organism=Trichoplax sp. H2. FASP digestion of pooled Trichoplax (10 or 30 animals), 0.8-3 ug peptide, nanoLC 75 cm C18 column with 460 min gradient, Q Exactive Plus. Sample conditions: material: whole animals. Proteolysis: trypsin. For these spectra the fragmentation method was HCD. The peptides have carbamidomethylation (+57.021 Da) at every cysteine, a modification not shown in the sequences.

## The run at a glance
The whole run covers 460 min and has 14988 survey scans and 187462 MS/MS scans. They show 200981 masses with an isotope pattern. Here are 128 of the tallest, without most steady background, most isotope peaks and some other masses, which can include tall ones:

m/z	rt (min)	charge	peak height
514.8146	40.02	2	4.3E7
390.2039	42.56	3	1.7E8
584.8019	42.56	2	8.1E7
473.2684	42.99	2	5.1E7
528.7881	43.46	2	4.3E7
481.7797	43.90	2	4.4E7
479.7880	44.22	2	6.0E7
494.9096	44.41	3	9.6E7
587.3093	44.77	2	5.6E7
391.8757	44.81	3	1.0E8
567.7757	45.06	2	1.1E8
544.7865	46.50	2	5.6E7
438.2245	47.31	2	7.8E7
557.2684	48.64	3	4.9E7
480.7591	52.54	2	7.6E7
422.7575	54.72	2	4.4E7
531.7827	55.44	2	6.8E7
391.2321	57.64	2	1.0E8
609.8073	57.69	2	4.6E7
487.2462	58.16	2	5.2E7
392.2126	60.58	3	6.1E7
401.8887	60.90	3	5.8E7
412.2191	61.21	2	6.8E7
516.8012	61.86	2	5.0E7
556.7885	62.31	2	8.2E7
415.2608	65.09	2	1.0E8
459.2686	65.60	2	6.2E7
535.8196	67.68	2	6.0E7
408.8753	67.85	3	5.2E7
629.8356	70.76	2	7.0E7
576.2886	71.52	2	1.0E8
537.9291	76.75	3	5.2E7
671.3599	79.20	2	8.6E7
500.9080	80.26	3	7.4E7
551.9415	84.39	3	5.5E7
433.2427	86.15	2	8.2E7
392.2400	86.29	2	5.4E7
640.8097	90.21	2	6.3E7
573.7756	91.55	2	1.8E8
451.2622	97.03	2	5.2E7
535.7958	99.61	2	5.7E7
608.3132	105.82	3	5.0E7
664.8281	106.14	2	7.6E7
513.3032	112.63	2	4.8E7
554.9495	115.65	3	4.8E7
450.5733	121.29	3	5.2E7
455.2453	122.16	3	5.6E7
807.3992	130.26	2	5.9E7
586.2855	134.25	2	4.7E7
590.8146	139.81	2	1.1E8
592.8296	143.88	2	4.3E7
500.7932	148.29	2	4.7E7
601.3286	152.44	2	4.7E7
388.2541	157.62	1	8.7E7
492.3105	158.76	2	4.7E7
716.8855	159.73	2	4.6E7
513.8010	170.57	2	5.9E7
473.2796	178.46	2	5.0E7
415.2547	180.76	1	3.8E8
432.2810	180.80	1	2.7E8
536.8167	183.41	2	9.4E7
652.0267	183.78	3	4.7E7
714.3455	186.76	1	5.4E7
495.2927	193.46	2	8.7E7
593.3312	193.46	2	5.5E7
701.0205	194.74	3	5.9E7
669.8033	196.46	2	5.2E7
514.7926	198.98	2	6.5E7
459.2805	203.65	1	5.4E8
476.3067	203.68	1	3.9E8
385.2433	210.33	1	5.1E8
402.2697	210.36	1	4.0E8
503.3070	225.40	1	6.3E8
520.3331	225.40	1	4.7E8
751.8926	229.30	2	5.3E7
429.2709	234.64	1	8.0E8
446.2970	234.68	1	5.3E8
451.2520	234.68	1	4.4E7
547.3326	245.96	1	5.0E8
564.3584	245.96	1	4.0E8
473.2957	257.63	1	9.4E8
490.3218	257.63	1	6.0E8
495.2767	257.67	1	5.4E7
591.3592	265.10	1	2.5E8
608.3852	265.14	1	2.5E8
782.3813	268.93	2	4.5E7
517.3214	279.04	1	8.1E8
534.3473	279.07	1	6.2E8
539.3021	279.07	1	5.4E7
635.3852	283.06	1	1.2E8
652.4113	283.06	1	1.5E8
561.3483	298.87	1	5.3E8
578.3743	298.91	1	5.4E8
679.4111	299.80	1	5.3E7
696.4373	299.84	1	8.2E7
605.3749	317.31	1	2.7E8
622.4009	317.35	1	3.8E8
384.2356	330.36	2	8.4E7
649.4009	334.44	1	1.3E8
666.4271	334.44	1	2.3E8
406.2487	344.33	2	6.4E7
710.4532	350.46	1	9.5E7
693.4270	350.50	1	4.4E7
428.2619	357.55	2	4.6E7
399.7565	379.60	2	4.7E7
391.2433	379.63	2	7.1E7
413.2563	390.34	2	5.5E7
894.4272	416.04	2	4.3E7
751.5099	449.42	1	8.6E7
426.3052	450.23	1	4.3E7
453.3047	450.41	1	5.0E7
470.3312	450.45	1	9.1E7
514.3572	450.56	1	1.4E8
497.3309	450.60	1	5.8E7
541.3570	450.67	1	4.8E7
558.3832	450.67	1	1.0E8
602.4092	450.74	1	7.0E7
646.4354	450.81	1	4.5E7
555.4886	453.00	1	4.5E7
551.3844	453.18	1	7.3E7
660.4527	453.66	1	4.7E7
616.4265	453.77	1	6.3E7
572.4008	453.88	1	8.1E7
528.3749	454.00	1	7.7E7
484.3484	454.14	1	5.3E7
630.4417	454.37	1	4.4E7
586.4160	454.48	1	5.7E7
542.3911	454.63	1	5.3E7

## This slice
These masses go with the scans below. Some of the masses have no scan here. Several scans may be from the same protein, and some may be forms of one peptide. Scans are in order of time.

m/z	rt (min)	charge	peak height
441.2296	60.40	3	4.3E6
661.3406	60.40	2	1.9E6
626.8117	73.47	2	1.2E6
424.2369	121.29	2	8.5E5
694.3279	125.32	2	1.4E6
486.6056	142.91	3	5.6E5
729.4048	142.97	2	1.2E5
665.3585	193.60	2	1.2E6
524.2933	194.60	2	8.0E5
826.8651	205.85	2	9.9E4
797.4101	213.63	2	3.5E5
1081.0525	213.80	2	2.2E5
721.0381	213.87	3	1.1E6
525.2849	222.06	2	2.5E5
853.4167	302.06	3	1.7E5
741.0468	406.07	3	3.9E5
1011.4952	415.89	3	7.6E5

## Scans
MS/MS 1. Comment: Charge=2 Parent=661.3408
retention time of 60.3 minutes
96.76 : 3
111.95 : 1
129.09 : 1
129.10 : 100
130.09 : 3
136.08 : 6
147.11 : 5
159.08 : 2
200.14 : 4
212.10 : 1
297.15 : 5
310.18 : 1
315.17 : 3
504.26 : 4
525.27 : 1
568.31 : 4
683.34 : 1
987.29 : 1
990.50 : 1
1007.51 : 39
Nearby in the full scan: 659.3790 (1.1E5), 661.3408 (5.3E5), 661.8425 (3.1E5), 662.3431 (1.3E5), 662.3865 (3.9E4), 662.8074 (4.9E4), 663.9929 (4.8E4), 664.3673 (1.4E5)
Annotation: 147.11: y1 +K, 310.18: y2 +Y, 525.27: y4 +QS, 683.34: y6 +SA, 1007.51: y9 +PNL, 504.26: y9^2, 568.31: y10^2 +K, 315.17: b3 +DAK, 129.10: y1-18, 130.09: y1-17, 990.50: y9-17, 297.15: b3-18, 159.08: a2, 136.08: immonium Y
Proposed sequence: DAKPNLSAQSYK (0.99)

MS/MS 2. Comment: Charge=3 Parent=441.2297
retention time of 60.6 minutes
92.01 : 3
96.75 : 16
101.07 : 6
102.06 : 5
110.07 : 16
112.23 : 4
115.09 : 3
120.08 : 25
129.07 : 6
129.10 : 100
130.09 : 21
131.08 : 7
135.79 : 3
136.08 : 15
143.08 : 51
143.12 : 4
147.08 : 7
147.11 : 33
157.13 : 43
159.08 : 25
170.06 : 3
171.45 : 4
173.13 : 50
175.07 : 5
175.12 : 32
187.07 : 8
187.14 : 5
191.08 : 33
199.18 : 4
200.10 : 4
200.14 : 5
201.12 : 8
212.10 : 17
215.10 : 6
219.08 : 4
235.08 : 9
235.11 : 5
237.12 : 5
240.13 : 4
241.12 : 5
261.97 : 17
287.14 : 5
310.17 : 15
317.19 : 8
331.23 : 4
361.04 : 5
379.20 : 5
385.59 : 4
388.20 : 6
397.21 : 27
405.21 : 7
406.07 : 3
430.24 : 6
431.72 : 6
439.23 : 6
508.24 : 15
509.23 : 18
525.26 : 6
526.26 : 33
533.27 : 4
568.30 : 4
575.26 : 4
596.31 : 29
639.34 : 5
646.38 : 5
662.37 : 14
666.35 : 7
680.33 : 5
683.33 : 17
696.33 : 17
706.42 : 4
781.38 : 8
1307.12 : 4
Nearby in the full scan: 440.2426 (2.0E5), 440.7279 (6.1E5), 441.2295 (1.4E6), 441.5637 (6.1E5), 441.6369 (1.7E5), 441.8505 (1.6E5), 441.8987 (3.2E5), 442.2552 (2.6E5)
Same neutral mass as scan 1, in a different charge state and at about the same time. Recurring here: scan 1's y1, y2, y4, y6 and y10^2.
Annotation: 147.11: y1 +K, 310.17: y2 +Y, 397.21: y3 +S, 525.26: y4 +Q, 596.31: y5 +A, 683.33: y6 +S, 568.30: y10^2, 187.07: b2 +DA, 526.26: b5 +KPN, 639.34: b6 +L, 129.10: y1-18, 130.09: y1-17, 147.08: y2-17^2, 379.20: y3-18, 508.24: y4-17, 509.23: b5-17, 159.08: a2, 287.14: SAQ internal, 101.07: immonium Q, 136.08: immonium Y
Proposed sequence: DAKPNLSAQSYK (0.99)

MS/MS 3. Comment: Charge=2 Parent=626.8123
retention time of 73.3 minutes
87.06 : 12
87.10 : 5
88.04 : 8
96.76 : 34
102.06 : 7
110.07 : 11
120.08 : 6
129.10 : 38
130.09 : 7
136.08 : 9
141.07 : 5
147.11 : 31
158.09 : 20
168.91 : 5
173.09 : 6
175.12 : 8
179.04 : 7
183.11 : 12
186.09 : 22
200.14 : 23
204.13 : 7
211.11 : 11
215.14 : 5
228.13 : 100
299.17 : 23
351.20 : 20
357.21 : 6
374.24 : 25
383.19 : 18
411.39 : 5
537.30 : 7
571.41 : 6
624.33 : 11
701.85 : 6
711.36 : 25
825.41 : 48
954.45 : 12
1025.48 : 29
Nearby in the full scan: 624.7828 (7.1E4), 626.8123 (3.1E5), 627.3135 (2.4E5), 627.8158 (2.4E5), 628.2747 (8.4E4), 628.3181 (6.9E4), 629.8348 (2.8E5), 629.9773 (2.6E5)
Annotation: 147.11: y1 +K, 374.24: y3 +NL, 537.30: y4 +Y, 624.33: y5 +S, 711.36: y6 +S, 825.41: y7 +N, 954.45: y8 +E, 1025.48: y9 +A, 228.13: b2 +IN, 299.17: b3 +A, 129.10: y1-18, 130.09: y1-17, 357.21: y3-17, 211.11: b2-17, 200.14: a2, 158.09: NA-28 internal, 186.09: NA internal, 87.06: immonium N, 102.06: immonium E, 136.08: immonium Y
Proposed sequence: INAENSSYNLK (0.99)

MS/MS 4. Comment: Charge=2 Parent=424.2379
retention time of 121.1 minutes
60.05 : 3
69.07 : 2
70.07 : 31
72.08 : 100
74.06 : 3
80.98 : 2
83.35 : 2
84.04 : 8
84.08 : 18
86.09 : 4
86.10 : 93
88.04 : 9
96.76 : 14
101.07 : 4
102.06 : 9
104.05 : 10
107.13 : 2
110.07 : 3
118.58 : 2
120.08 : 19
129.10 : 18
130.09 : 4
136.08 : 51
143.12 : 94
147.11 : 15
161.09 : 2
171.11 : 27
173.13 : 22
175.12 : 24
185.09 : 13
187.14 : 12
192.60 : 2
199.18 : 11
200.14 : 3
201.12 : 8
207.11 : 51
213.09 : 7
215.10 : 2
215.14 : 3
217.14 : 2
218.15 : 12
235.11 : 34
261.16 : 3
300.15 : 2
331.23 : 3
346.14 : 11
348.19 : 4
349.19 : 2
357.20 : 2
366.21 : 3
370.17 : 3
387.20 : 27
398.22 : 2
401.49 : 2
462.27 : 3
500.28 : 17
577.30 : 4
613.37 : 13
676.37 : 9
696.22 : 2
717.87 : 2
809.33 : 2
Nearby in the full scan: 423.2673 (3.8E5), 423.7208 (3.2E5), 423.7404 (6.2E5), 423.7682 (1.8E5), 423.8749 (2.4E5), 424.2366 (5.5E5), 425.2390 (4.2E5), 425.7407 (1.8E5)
Annotation: 175.12: y1 +R, 387.20: y3 +PD, 500.28: y4 +L, 613.37: y5 +L, 235.11: b2 +AY, 348.19: b3 +L, 370.17: y3-17, 207.11: a2, 70.07: immonium P, 86.10: immonium L/I, 88.04: immonium D, 136.08: immonium Y
Proposed sequence: AYLLPDR (0.45)

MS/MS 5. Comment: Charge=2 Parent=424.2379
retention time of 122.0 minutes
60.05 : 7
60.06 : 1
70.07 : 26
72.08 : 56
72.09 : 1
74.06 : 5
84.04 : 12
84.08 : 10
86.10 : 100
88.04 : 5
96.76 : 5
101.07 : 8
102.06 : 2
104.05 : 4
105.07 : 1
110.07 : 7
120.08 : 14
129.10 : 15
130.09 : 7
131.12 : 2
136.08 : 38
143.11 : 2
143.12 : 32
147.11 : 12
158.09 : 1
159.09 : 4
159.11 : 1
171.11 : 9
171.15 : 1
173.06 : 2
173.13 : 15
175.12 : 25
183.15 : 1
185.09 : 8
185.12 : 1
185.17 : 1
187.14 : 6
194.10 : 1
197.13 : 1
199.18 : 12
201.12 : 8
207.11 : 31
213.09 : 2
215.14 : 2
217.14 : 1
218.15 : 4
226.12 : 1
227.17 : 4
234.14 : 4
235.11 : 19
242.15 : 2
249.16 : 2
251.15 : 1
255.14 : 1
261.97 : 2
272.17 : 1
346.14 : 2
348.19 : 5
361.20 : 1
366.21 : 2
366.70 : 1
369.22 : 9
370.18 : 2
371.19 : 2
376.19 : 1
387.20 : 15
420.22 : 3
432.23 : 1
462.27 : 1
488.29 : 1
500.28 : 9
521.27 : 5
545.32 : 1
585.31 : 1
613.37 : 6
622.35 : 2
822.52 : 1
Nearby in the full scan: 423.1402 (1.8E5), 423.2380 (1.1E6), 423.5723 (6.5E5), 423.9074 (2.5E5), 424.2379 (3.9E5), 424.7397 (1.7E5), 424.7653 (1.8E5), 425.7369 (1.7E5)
Annotation: 175.12: y1 +R, 387.20: y3 +PD, 500.28: y4 +L, 613.37: y5 +L, 235.11: b2 +AY, 348.19: b3 +L, 158.09: y1-17, 207.11: a2, 185.09: PD-28 internal, 199.18: LL-28 internal, 213.09: PD internal, 227.17: LL internal, 70.07: immonium P, 86.10: immonium L/I, 88.04: immonium D, 136.08: immonium Y
Proposed sequence: AYLLPDR (0.35)

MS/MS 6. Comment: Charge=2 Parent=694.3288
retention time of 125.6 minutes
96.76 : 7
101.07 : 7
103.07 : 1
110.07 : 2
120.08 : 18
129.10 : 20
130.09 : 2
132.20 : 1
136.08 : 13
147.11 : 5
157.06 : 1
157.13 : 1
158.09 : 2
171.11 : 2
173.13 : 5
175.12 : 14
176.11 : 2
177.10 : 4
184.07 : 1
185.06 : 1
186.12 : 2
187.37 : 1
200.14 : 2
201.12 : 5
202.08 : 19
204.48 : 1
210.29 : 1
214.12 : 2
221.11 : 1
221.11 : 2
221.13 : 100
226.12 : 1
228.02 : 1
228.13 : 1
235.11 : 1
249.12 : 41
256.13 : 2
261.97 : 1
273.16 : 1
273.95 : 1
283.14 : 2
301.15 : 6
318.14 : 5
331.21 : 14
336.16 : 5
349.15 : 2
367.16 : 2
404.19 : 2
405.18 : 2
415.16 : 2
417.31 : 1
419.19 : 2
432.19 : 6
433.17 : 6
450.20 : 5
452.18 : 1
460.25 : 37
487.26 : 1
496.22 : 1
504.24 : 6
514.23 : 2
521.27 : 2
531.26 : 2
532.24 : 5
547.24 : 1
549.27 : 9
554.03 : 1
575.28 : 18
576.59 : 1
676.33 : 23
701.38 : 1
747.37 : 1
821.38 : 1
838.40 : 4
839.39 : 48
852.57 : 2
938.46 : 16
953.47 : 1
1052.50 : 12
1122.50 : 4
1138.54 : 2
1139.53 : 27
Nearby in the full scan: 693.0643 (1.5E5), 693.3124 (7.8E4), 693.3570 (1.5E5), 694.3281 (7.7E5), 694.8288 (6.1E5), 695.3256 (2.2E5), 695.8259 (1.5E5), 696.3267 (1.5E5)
Annotation: none
Proposed sequence: unknown

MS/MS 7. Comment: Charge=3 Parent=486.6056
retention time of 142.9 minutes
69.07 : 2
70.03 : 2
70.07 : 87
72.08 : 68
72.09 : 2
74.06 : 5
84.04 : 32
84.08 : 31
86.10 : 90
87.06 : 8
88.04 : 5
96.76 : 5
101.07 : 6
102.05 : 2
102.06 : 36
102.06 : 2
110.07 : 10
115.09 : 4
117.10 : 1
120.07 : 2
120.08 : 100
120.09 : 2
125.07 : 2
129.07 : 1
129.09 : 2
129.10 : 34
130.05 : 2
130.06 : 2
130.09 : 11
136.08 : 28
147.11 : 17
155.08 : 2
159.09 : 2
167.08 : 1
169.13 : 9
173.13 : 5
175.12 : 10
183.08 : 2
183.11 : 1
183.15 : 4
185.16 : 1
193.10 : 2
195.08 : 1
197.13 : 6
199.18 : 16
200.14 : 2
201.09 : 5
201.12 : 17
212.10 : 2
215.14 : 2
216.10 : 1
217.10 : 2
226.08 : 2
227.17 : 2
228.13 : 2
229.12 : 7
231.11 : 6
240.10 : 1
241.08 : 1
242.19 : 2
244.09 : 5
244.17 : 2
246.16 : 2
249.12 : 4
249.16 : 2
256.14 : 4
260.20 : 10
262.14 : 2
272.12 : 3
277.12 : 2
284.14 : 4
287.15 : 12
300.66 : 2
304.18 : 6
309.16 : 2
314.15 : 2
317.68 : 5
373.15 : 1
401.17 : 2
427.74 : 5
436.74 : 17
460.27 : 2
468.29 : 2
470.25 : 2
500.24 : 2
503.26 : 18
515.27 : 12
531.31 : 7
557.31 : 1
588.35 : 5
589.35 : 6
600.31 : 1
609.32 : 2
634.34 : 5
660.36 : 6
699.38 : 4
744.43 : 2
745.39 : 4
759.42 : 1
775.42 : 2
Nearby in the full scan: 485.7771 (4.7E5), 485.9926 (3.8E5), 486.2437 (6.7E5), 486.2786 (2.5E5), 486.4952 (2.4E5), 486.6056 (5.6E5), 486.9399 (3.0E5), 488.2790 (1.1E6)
Annotation: 147.11: y1 +K, 74.06: y1^2, 260.20: y2 +I, 460.27: y4 +AE, 531.31: y5 +A, 660.36: y6 +E, 759.42: y7 +V, 503.26: b4, 600.31: b5 +P, 300.66: b5^2, 699.38: b6 +V, 129.10: y1-18, 130.09: y1-17, 242.19: y2-18, 373.15: b3-17, 272.12: EAA internal, 401.17: EAAE internal, 70.07: immonium P, 72.08: immonium V, 84.04: immonium E-18, 84.08: immonium K-17, 86.10: immonium L/I, 102.06: immonium E
Proposed sequence: KTCLPVVEAAEIK (0.99)

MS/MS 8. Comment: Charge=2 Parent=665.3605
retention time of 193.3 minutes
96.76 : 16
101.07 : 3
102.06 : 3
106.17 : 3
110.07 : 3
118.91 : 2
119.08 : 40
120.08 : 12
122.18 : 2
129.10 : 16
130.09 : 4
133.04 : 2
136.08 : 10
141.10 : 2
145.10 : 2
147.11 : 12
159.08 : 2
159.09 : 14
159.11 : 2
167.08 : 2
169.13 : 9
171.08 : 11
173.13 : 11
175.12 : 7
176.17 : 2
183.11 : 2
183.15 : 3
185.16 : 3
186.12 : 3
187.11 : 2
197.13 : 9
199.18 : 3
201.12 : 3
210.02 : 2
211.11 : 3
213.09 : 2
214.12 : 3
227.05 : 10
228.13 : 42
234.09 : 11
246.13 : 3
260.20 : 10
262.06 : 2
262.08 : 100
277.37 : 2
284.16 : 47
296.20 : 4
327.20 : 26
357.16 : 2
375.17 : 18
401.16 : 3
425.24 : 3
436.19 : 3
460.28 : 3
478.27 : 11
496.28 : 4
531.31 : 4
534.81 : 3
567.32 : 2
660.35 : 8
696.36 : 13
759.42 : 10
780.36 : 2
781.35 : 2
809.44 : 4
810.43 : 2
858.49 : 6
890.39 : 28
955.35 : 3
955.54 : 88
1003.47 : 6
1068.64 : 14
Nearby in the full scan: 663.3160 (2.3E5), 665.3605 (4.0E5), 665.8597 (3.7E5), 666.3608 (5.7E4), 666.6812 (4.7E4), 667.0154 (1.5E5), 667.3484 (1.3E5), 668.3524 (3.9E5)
Compared with scan 7, the neutral mass is about 128.09 Da lighter. Shared peaks include scan 7's y1, y2, y4, y5, y6 and y7. Shifted by that mass: scan 7's b4 to 375.17 (b3 here).
Annotation: 147.11: y1 +K, 260.20: y2 +I, 460.28: y4 +AE, 531.31: y5 +A, 660.35: y6 +E, 759.42: y7 +V, 858.49: y8 +V, 955.54: y9 +P, 478.27: y9^2, 1068.64: y10 +L, 534.81: y10^2, 262.08: b2 +TC, 375.17: b3 +L, 129.10: y1-18, 130.09: y1-17, 357.16: b3-18, 234.09: a2, 169.13: PV-28 internal, 197.13: PV internal, 296.20: PVV internal, 401.16: EAAE internal, 425.24: PVVE internal, 496.28: PVVEA internal, 102.06: immonium E, 133.04: immonium C(cam)
Proposed sequence: TCLPVVEAAEIK (0.99)

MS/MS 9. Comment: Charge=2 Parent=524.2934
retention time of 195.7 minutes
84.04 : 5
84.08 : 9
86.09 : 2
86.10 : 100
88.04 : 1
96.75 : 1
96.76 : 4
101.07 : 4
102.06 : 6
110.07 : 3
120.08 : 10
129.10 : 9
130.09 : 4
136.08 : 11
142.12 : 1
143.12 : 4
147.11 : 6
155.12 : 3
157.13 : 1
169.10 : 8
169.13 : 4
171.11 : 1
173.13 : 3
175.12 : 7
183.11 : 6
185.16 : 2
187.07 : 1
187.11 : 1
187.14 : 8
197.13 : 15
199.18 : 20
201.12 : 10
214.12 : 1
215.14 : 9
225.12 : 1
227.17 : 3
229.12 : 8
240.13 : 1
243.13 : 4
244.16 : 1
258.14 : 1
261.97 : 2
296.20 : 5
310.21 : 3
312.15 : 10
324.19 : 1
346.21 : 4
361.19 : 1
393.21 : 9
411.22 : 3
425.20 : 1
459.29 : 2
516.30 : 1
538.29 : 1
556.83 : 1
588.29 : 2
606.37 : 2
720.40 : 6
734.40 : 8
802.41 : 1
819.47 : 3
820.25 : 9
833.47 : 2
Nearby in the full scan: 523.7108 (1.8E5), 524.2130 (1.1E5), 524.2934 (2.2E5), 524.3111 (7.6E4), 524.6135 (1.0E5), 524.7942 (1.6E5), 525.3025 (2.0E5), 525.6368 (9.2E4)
Annotation: 147.11: y1 +K, 346.21: y3 +AQ, 459.29: y4 +L, 606.37: y5 +F, 720.40: y6 +N, 819.47: y7 +V, 229.12: b2 +LD, 129.10: y1-18, 130.09: y1-17, 258.14: y2-17, 425.20: b4-17, 201.12: a2, 214.12: VN internal, 361.19: VNF internal, 84.04: immonium Q-17, 84.08: immonium K-17, 86.10: immonium L/I, 88.04: immonium D, 101.07: immonium Q, 120.08: immonium F
Proposed sequence: LDVNFLAQK (0.99)

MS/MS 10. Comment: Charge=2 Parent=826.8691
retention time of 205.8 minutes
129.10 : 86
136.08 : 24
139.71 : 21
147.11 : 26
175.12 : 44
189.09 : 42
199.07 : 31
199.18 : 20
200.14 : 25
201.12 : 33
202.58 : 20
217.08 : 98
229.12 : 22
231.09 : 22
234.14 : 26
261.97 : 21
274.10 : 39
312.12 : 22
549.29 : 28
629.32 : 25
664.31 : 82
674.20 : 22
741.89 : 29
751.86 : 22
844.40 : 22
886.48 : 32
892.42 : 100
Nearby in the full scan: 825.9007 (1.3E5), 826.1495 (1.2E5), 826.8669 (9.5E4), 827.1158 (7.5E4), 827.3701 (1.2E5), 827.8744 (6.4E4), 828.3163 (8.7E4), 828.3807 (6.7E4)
Annotation: none
Proposed sequence: unassigned

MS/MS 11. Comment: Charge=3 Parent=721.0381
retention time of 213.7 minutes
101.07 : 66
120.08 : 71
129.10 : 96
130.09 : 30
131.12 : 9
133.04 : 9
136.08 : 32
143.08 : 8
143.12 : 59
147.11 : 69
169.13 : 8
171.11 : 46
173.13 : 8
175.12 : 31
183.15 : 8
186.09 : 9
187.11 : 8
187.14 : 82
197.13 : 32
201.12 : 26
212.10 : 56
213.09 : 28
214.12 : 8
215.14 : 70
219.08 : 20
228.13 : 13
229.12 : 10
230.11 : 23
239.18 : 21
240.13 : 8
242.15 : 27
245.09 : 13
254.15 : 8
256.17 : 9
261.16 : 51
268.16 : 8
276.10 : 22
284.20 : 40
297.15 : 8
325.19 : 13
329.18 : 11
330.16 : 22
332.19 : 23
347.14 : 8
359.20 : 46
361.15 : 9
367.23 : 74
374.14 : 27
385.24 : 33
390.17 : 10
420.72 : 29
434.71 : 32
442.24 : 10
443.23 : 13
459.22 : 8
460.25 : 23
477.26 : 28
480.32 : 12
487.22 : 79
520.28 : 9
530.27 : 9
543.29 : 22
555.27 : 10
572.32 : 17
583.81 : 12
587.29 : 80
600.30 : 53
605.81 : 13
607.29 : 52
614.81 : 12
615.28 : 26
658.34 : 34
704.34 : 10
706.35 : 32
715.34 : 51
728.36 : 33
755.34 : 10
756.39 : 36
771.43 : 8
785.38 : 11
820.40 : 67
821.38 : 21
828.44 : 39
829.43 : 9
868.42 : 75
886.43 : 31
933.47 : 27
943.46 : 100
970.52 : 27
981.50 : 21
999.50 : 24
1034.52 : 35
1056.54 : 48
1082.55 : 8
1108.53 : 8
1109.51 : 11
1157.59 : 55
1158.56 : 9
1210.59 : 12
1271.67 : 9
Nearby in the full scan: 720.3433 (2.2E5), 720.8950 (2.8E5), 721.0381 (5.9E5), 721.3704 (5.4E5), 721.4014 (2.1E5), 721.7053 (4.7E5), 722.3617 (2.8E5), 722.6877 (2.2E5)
Annotation: 147.11: y1 +K, 261.16: y2 +N, 332.19: y3 +A, 460.25: y4 +Q, 607.29: y5 +M(+15.99), 706.35: y6 +V, 820.40: y7 +N, 933.47: y8 +L, 1034.52: y9 +T, 487.22: b4, 600.30: b5 +I, 728.36: b6 +Q, 785.38: b7 +G, 886.43: b8 +T, 999.50: b9 +I, 129.10: y1-18, 130.09: y1-17, 443.23: y4-17, 543.29: y5-64, 970.52: y9-64, 829.43: y15-17^2, 868.42: b8-18, 981.50: b9-18, 1210.59: b11-18, 183.15: a2, 459.22: a4, 347.14: M(+15.99)QA internal, 361.15: NVM(+15.99) internal, 374.14: PM(+15.99)E internal, 390.17: M(+15.99)EI internal, 615.28: PM(+15.99)EIQ internal, 101.07: immonium Q
Proposed sequence: IPM(+15.99)EIQGTIQTLNVM(+15.99)QANK (0.99)
Likely also present: GILTIDLQGGNPSR, 2+, precursor 720.90. Ions: 171.11: b2, 175.12: y1, 284.20: b3, 359.20: y3, 385.24: b4, 530.27: y5, 587.29: y6, 715.34: y7, 943.46: y9, 1056.54: y10, 1157.59: y11

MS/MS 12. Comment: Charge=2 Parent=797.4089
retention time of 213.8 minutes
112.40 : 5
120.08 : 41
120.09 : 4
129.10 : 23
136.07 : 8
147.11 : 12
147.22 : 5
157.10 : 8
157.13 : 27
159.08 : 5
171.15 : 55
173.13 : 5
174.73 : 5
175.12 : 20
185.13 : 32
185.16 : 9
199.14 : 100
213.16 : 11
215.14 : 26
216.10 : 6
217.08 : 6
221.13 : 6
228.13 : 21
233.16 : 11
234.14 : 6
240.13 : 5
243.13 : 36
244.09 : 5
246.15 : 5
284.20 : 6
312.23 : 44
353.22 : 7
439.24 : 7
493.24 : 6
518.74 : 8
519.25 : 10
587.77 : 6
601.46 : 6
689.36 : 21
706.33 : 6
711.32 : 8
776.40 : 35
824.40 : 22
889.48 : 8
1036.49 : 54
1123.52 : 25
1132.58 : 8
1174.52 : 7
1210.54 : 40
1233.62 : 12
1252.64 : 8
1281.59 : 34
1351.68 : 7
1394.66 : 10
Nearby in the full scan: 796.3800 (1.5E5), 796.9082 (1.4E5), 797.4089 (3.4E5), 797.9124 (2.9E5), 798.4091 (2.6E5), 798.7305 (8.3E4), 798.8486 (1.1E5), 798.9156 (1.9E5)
Annotation: 175.12: y1 +R, 246.15: y2 +A, 711.32: y6, 824.40: y7 +L, 1036.49: y9 +PD, 518.74: y9^2, 1123.52: y10 +S, 1210.54: y11 +S, 1281.59: y12 +A, 1394.66: y13 +L, 199.14: b2 +VV, 312.23: b3 +L, 171.15: a2, 157.13: LA-28 internal, 159.08: AS internal, 185.13: LA internal, 185.16: VL-28 internal, 213.16: VL internal, 215.14: LT internal, 284.20: VLA internal, 120.08: immonium F
Proposed sequence: VVLASSPDLTCGFAR isolated at M+1 (0.99)

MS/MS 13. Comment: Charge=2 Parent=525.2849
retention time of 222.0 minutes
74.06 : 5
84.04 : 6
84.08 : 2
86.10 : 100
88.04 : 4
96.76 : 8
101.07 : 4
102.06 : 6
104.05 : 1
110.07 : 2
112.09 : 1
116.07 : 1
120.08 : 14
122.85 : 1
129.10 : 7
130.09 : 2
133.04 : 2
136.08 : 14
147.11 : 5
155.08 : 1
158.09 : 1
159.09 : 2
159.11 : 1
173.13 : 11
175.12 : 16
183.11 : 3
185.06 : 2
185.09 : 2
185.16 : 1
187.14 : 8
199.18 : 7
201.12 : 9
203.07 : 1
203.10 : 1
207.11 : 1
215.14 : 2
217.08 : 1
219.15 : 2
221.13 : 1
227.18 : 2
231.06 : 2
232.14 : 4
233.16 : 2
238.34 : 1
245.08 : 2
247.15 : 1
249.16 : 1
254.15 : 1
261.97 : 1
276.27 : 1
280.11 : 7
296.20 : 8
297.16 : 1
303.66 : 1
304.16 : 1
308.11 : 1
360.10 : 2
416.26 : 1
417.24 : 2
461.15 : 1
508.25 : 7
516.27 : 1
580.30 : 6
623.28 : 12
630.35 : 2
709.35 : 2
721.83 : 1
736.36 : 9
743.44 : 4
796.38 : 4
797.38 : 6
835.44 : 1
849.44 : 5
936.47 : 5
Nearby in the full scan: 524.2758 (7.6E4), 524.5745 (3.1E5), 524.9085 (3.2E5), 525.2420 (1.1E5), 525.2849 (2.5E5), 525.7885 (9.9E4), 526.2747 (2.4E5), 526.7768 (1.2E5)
Annotation: 175.12: y1 +R, 232.14: y2 +G, 508.25: y4 +FE, 623.28: y5 +D, 736.36: y6 +I, 849.44: y7 +L, 936.47: y8 +S, 201.12: b2 +IS, 158.09: y1-17, 183.11: b2-18, 296.20: b3-18, 173.13: a2, 199.18: LI-28 internal, 227.18: LI internal, 84.04: immonium E-18, 86.10: immonium L/I, 88.04: immonium D, 102.06: immonium E, 112.09: immonium R-17, 120.08: immonium F
Proposed sequence: ISLIDFEGR (0.99)
Likely also present: DDETTTLSEYIER, 3+, precursor 524.57. Ions: 231.06: b2, 304.16: y2, 360.10: b3, 417.24: y3, 461.15: b4, 580.30: y4, 709.35: y5, 796.38: y6

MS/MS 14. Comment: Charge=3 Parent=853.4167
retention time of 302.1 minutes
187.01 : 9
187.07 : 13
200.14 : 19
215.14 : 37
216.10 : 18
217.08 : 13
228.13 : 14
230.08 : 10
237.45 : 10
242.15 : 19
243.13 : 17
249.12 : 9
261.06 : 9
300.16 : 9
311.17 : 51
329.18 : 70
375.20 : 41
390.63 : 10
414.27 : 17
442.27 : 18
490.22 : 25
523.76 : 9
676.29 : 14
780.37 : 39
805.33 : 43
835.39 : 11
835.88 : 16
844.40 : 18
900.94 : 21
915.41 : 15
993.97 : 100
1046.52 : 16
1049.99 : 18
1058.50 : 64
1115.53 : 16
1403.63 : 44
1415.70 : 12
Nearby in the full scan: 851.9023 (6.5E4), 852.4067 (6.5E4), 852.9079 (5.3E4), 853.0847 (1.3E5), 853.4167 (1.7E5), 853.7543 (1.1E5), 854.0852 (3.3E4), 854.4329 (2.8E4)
Annotation: none
Proposed sequence: not identified

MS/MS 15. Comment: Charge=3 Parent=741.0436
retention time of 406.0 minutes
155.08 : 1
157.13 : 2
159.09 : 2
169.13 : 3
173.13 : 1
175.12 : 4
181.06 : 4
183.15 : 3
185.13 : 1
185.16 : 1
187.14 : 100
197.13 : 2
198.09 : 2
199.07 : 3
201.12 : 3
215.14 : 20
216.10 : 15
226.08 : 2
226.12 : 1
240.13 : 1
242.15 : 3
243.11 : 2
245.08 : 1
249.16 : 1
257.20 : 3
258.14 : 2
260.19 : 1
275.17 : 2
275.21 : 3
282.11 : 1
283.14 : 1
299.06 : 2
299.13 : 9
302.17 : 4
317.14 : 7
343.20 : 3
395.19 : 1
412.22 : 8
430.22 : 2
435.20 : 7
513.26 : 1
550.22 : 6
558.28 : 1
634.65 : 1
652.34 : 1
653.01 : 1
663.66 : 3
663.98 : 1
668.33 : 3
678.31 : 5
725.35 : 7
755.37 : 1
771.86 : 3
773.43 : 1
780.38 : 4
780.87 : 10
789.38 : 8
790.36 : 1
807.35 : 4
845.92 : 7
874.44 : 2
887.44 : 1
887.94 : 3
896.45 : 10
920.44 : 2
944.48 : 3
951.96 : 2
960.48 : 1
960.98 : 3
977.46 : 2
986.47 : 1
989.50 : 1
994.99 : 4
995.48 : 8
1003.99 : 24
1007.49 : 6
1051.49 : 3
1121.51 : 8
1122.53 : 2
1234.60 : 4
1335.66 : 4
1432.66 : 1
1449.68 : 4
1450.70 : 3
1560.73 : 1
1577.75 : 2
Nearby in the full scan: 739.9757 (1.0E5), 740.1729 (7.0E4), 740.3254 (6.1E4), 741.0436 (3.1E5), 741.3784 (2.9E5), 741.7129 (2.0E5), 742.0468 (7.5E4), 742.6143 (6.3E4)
Annotation: 275.17: y2 +QK, 435.20: y3 +C, 550.22: y4 +D, 678.31: y5 +K, 807.35: y6 +E, 920.44: y7 +L, 1007.49: y8 +S, 1121.51: y9 +N, 1234.60: y10 +L, 1335.66: y11 +T, 668.33: y11^2, 1449.68: y12 +N, 725.35: y12^2, 1577.75: y13 +Q, 789.38: y13^2, 845.92: y14^2 +I, 896.45: y15^2 +T, 960.48: y16^2 +Q, 1003.99: y17^2 +S, 215.14: b2 +TI, 302.17: b3 +S, 430.22: b4 +Q, 258.14: y2-17, 1432.66: y12-17, 1560.73: y13-17, 780.38: y13-18^2, 780.87: y13-17^2, 887.44: y15-18^2, 887.94: y15-17^2, 951.96: y16-17^2, 994.99: y17-18^2, 995.48: y17-17^2, 197.13: b2-18, 412.22: b4-18, 513.26: b5-18, 187.14: a2, 173.13: IS-28 internal, 198.09: SQ-18 internal, 201.12: IS internal, 216.10: SQ internal, 242.15: IQ internal, 243.11: QN internal, 299.13: SQT-18 internal, 317.14: SQT internal, 343.20: QTI internal, 960.98: y16^2+i
Proposed sequence: TISQTIQNTLNSLEKDCQK (0.99)

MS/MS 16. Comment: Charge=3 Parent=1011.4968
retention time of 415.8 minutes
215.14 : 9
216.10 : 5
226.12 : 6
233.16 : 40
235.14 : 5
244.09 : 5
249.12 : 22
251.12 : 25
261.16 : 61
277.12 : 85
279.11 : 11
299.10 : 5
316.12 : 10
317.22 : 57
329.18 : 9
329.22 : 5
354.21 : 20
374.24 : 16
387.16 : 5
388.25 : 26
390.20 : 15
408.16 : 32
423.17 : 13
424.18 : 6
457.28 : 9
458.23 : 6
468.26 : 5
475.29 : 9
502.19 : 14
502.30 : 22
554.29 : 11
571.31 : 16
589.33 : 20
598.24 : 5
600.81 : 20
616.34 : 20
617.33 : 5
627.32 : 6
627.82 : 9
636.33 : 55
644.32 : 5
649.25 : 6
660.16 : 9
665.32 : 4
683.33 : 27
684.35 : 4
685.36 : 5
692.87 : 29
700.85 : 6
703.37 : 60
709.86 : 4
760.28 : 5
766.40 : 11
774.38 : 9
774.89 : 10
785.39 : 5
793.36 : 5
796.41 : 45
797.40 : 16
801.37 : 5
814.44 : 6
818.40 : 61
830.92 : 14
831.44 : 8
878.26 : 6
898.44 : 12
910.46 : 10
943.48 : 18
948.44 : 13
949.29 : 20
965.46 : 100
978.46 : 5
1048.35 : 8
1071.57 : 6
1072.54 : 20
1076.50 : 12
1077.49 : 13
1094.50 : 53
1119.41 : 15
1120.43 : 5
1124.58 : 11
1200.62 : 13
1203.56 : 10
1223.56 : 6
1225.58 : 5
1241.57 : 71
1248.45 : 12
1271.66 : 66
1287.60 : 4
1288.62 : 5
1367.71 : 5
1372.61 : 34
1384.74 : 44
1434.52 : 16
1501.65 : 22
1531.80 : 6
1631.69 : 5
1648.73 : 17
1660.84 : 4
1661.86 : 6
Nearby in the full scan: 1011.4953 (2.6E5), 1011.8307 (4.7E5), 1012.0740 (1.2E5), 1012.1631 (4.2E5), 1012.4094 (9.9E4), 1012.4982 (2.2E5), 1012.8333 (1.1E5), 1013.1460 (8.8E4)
Annotation: 317.22: y3 +LGK, 388.25: y4 +A, 502.30: y5 +N, 616.34: y6 +N, 703.37: y7 +S, 818.40: y8 +D, 965.46: y9 +F, 1094.50: y10 +E, 1241.57: y11 +F, 1372.61: y12 +M, 1501.65: y13 +E, 1648.73: y14 +F, 261.16: b2 +FL, 374.24: b3 +I, 475.29: b4 +T, 589.33: b5 +N, 814.44: b7 +PQ, 1071.57: b9 +KE, 1200.62: b10 +E, 600.81: b10^2, 1271.66: b11 +A, 636.33: b11^2, 1384.74: b12 +I, 692.87: b12^2, 1531.80: b13 +F, 766.40: b13^2, 1660.84: b14 +E, 830.92: b14^2, 685.36: y7-18, 801.37: y8-17, 948.44: y9-17, 1076.50: y10-18, 1223.56: y11-18, 1631.69: y14-17, 457.28: b4-18, 627.32: b11-18^2, 627.82: b11-17^2, 1367.71: b12-17, 233.16: a2, 215.14: IT internal, 216.10: TN internal, 226.12: PQ internal, 249.12: FE-28 internal, 251.12: MF-28 internal, 277.12: FE internal, 279.11: MF internal, 316.12: SNN internal, 329.18: ITN internal, 354.21: PQK internal, 387.16: SNNA internal, 390.20: IFE internal, 408.16: FEM internal, 424.18: FEF internal, 468.26: NPQK internal, 683.33: PQKEEA internal
Proposed sequence: FLITNPQKEEAIFEMFEFDSNNALGK (0.99)

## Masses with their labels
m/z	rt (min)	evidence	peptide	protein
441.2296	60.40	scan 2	DAKPNLSAQSYK	Lipid-binding serum glycoprotein N-terminal domain-containing protein (B3RN43)
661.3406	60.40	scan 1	DAKPNLSAQSYK	Lipid-binding serum glycoprotein N-terminal domain-containing protein (B3RN43)
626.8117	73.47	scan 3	INAENSSYNLK	Dynamin N-terminal domain-containing protein (B3RJK8)
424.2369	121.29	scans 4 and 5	AYLLPDR (only a guess)	FAM62, if the peptide is right
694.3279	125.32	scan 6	unknown	-
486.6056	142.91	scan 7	KTCLPVVEAAEIK	Lipid-binding serum glycoprotein N-terminal domain-containing protein (B3RN43)
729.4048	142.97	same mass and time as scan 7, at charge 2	KTCLPVVEAAEIK	Lipid-binding serum glycoprotein N-terminal domain-containing protein (B3RN43)
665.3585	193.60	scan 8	TCLPVVEAAEIK	Lipid-binding serum glycoprotein N-terminal domain-containing protein (B3RN43)
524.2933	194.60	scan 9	LDVNFLAQK	FAM62
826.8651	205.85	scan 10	unknown	-
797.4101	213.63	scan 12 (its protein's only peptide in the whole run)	VVLASSPDLTCGFAR isolated at M+1	Cleavage and polyadenylation specificity factor subunit 2 (B3S6C6) (rests on one peptide)
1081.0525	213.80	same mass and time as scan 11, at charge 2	IPM(+15.99)EIQGTIQTLNVM(+15.99)QANK	Lipid-binding serum glycoprotein N-terminal domain-containing protein (B3RN43)
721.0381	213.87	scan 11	IPM(+15.99)EIQGTIQTLNVM(+15.99)QANK	Lipid-binding serum glycoprotein N-terminal domain-containing protein (B3RN43)
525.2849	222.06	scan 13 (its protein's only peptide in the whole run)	ISLIDFEGR	Cleavage and polyadenylation specificity factor subunit 2 (B3S6C6) (rests on one peptide)
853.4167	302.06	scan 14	unknown	-
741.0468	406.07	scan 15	TISQTIQNTLNSLEKDCQK	Dynamin N-terminal domain-containing protein (B3RJK8)
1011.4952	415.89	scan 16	FLITNPQKEEAIFEMFEFDSNNALGK	FAM62

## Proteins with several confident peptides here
- Scans 1, 2, 7, 8 and 11: 4 peptides of Lipid-binding serum glycoprotein N-terminal domain-containing protein (TRIADDRAFT_53032, B3RN43, Trichoplax adhaerens). These scans cover residues 26-56 and 149-161 of its 234 residues.
- Scans 3 and 15: 2 peptides of Dynamin N-terminal domain-containing protein (TRIADDRAFT_18756, B3RJK8, Trichoplax adhaerens). These scans cover residues 281-299 and 310-320 of its 450 residues.
- Scans 9 and 16: 2 peptides of FAM62 (FAM62, B3SBM2, Trichoplax adhaerens). These scans cover residues 32-40 and 138-163 of its 414 residues. Scans 4 and 5 may belong here too.
- Scans 12 and 13: 2 peptides of Cleavage and polyadenylation specificity factor subunit 2 (TRIADDRAFT_30006, B3S6C6, Trichoplax adhaerens). These scans cover residues 324-338 and 525-533 of its 745 residues.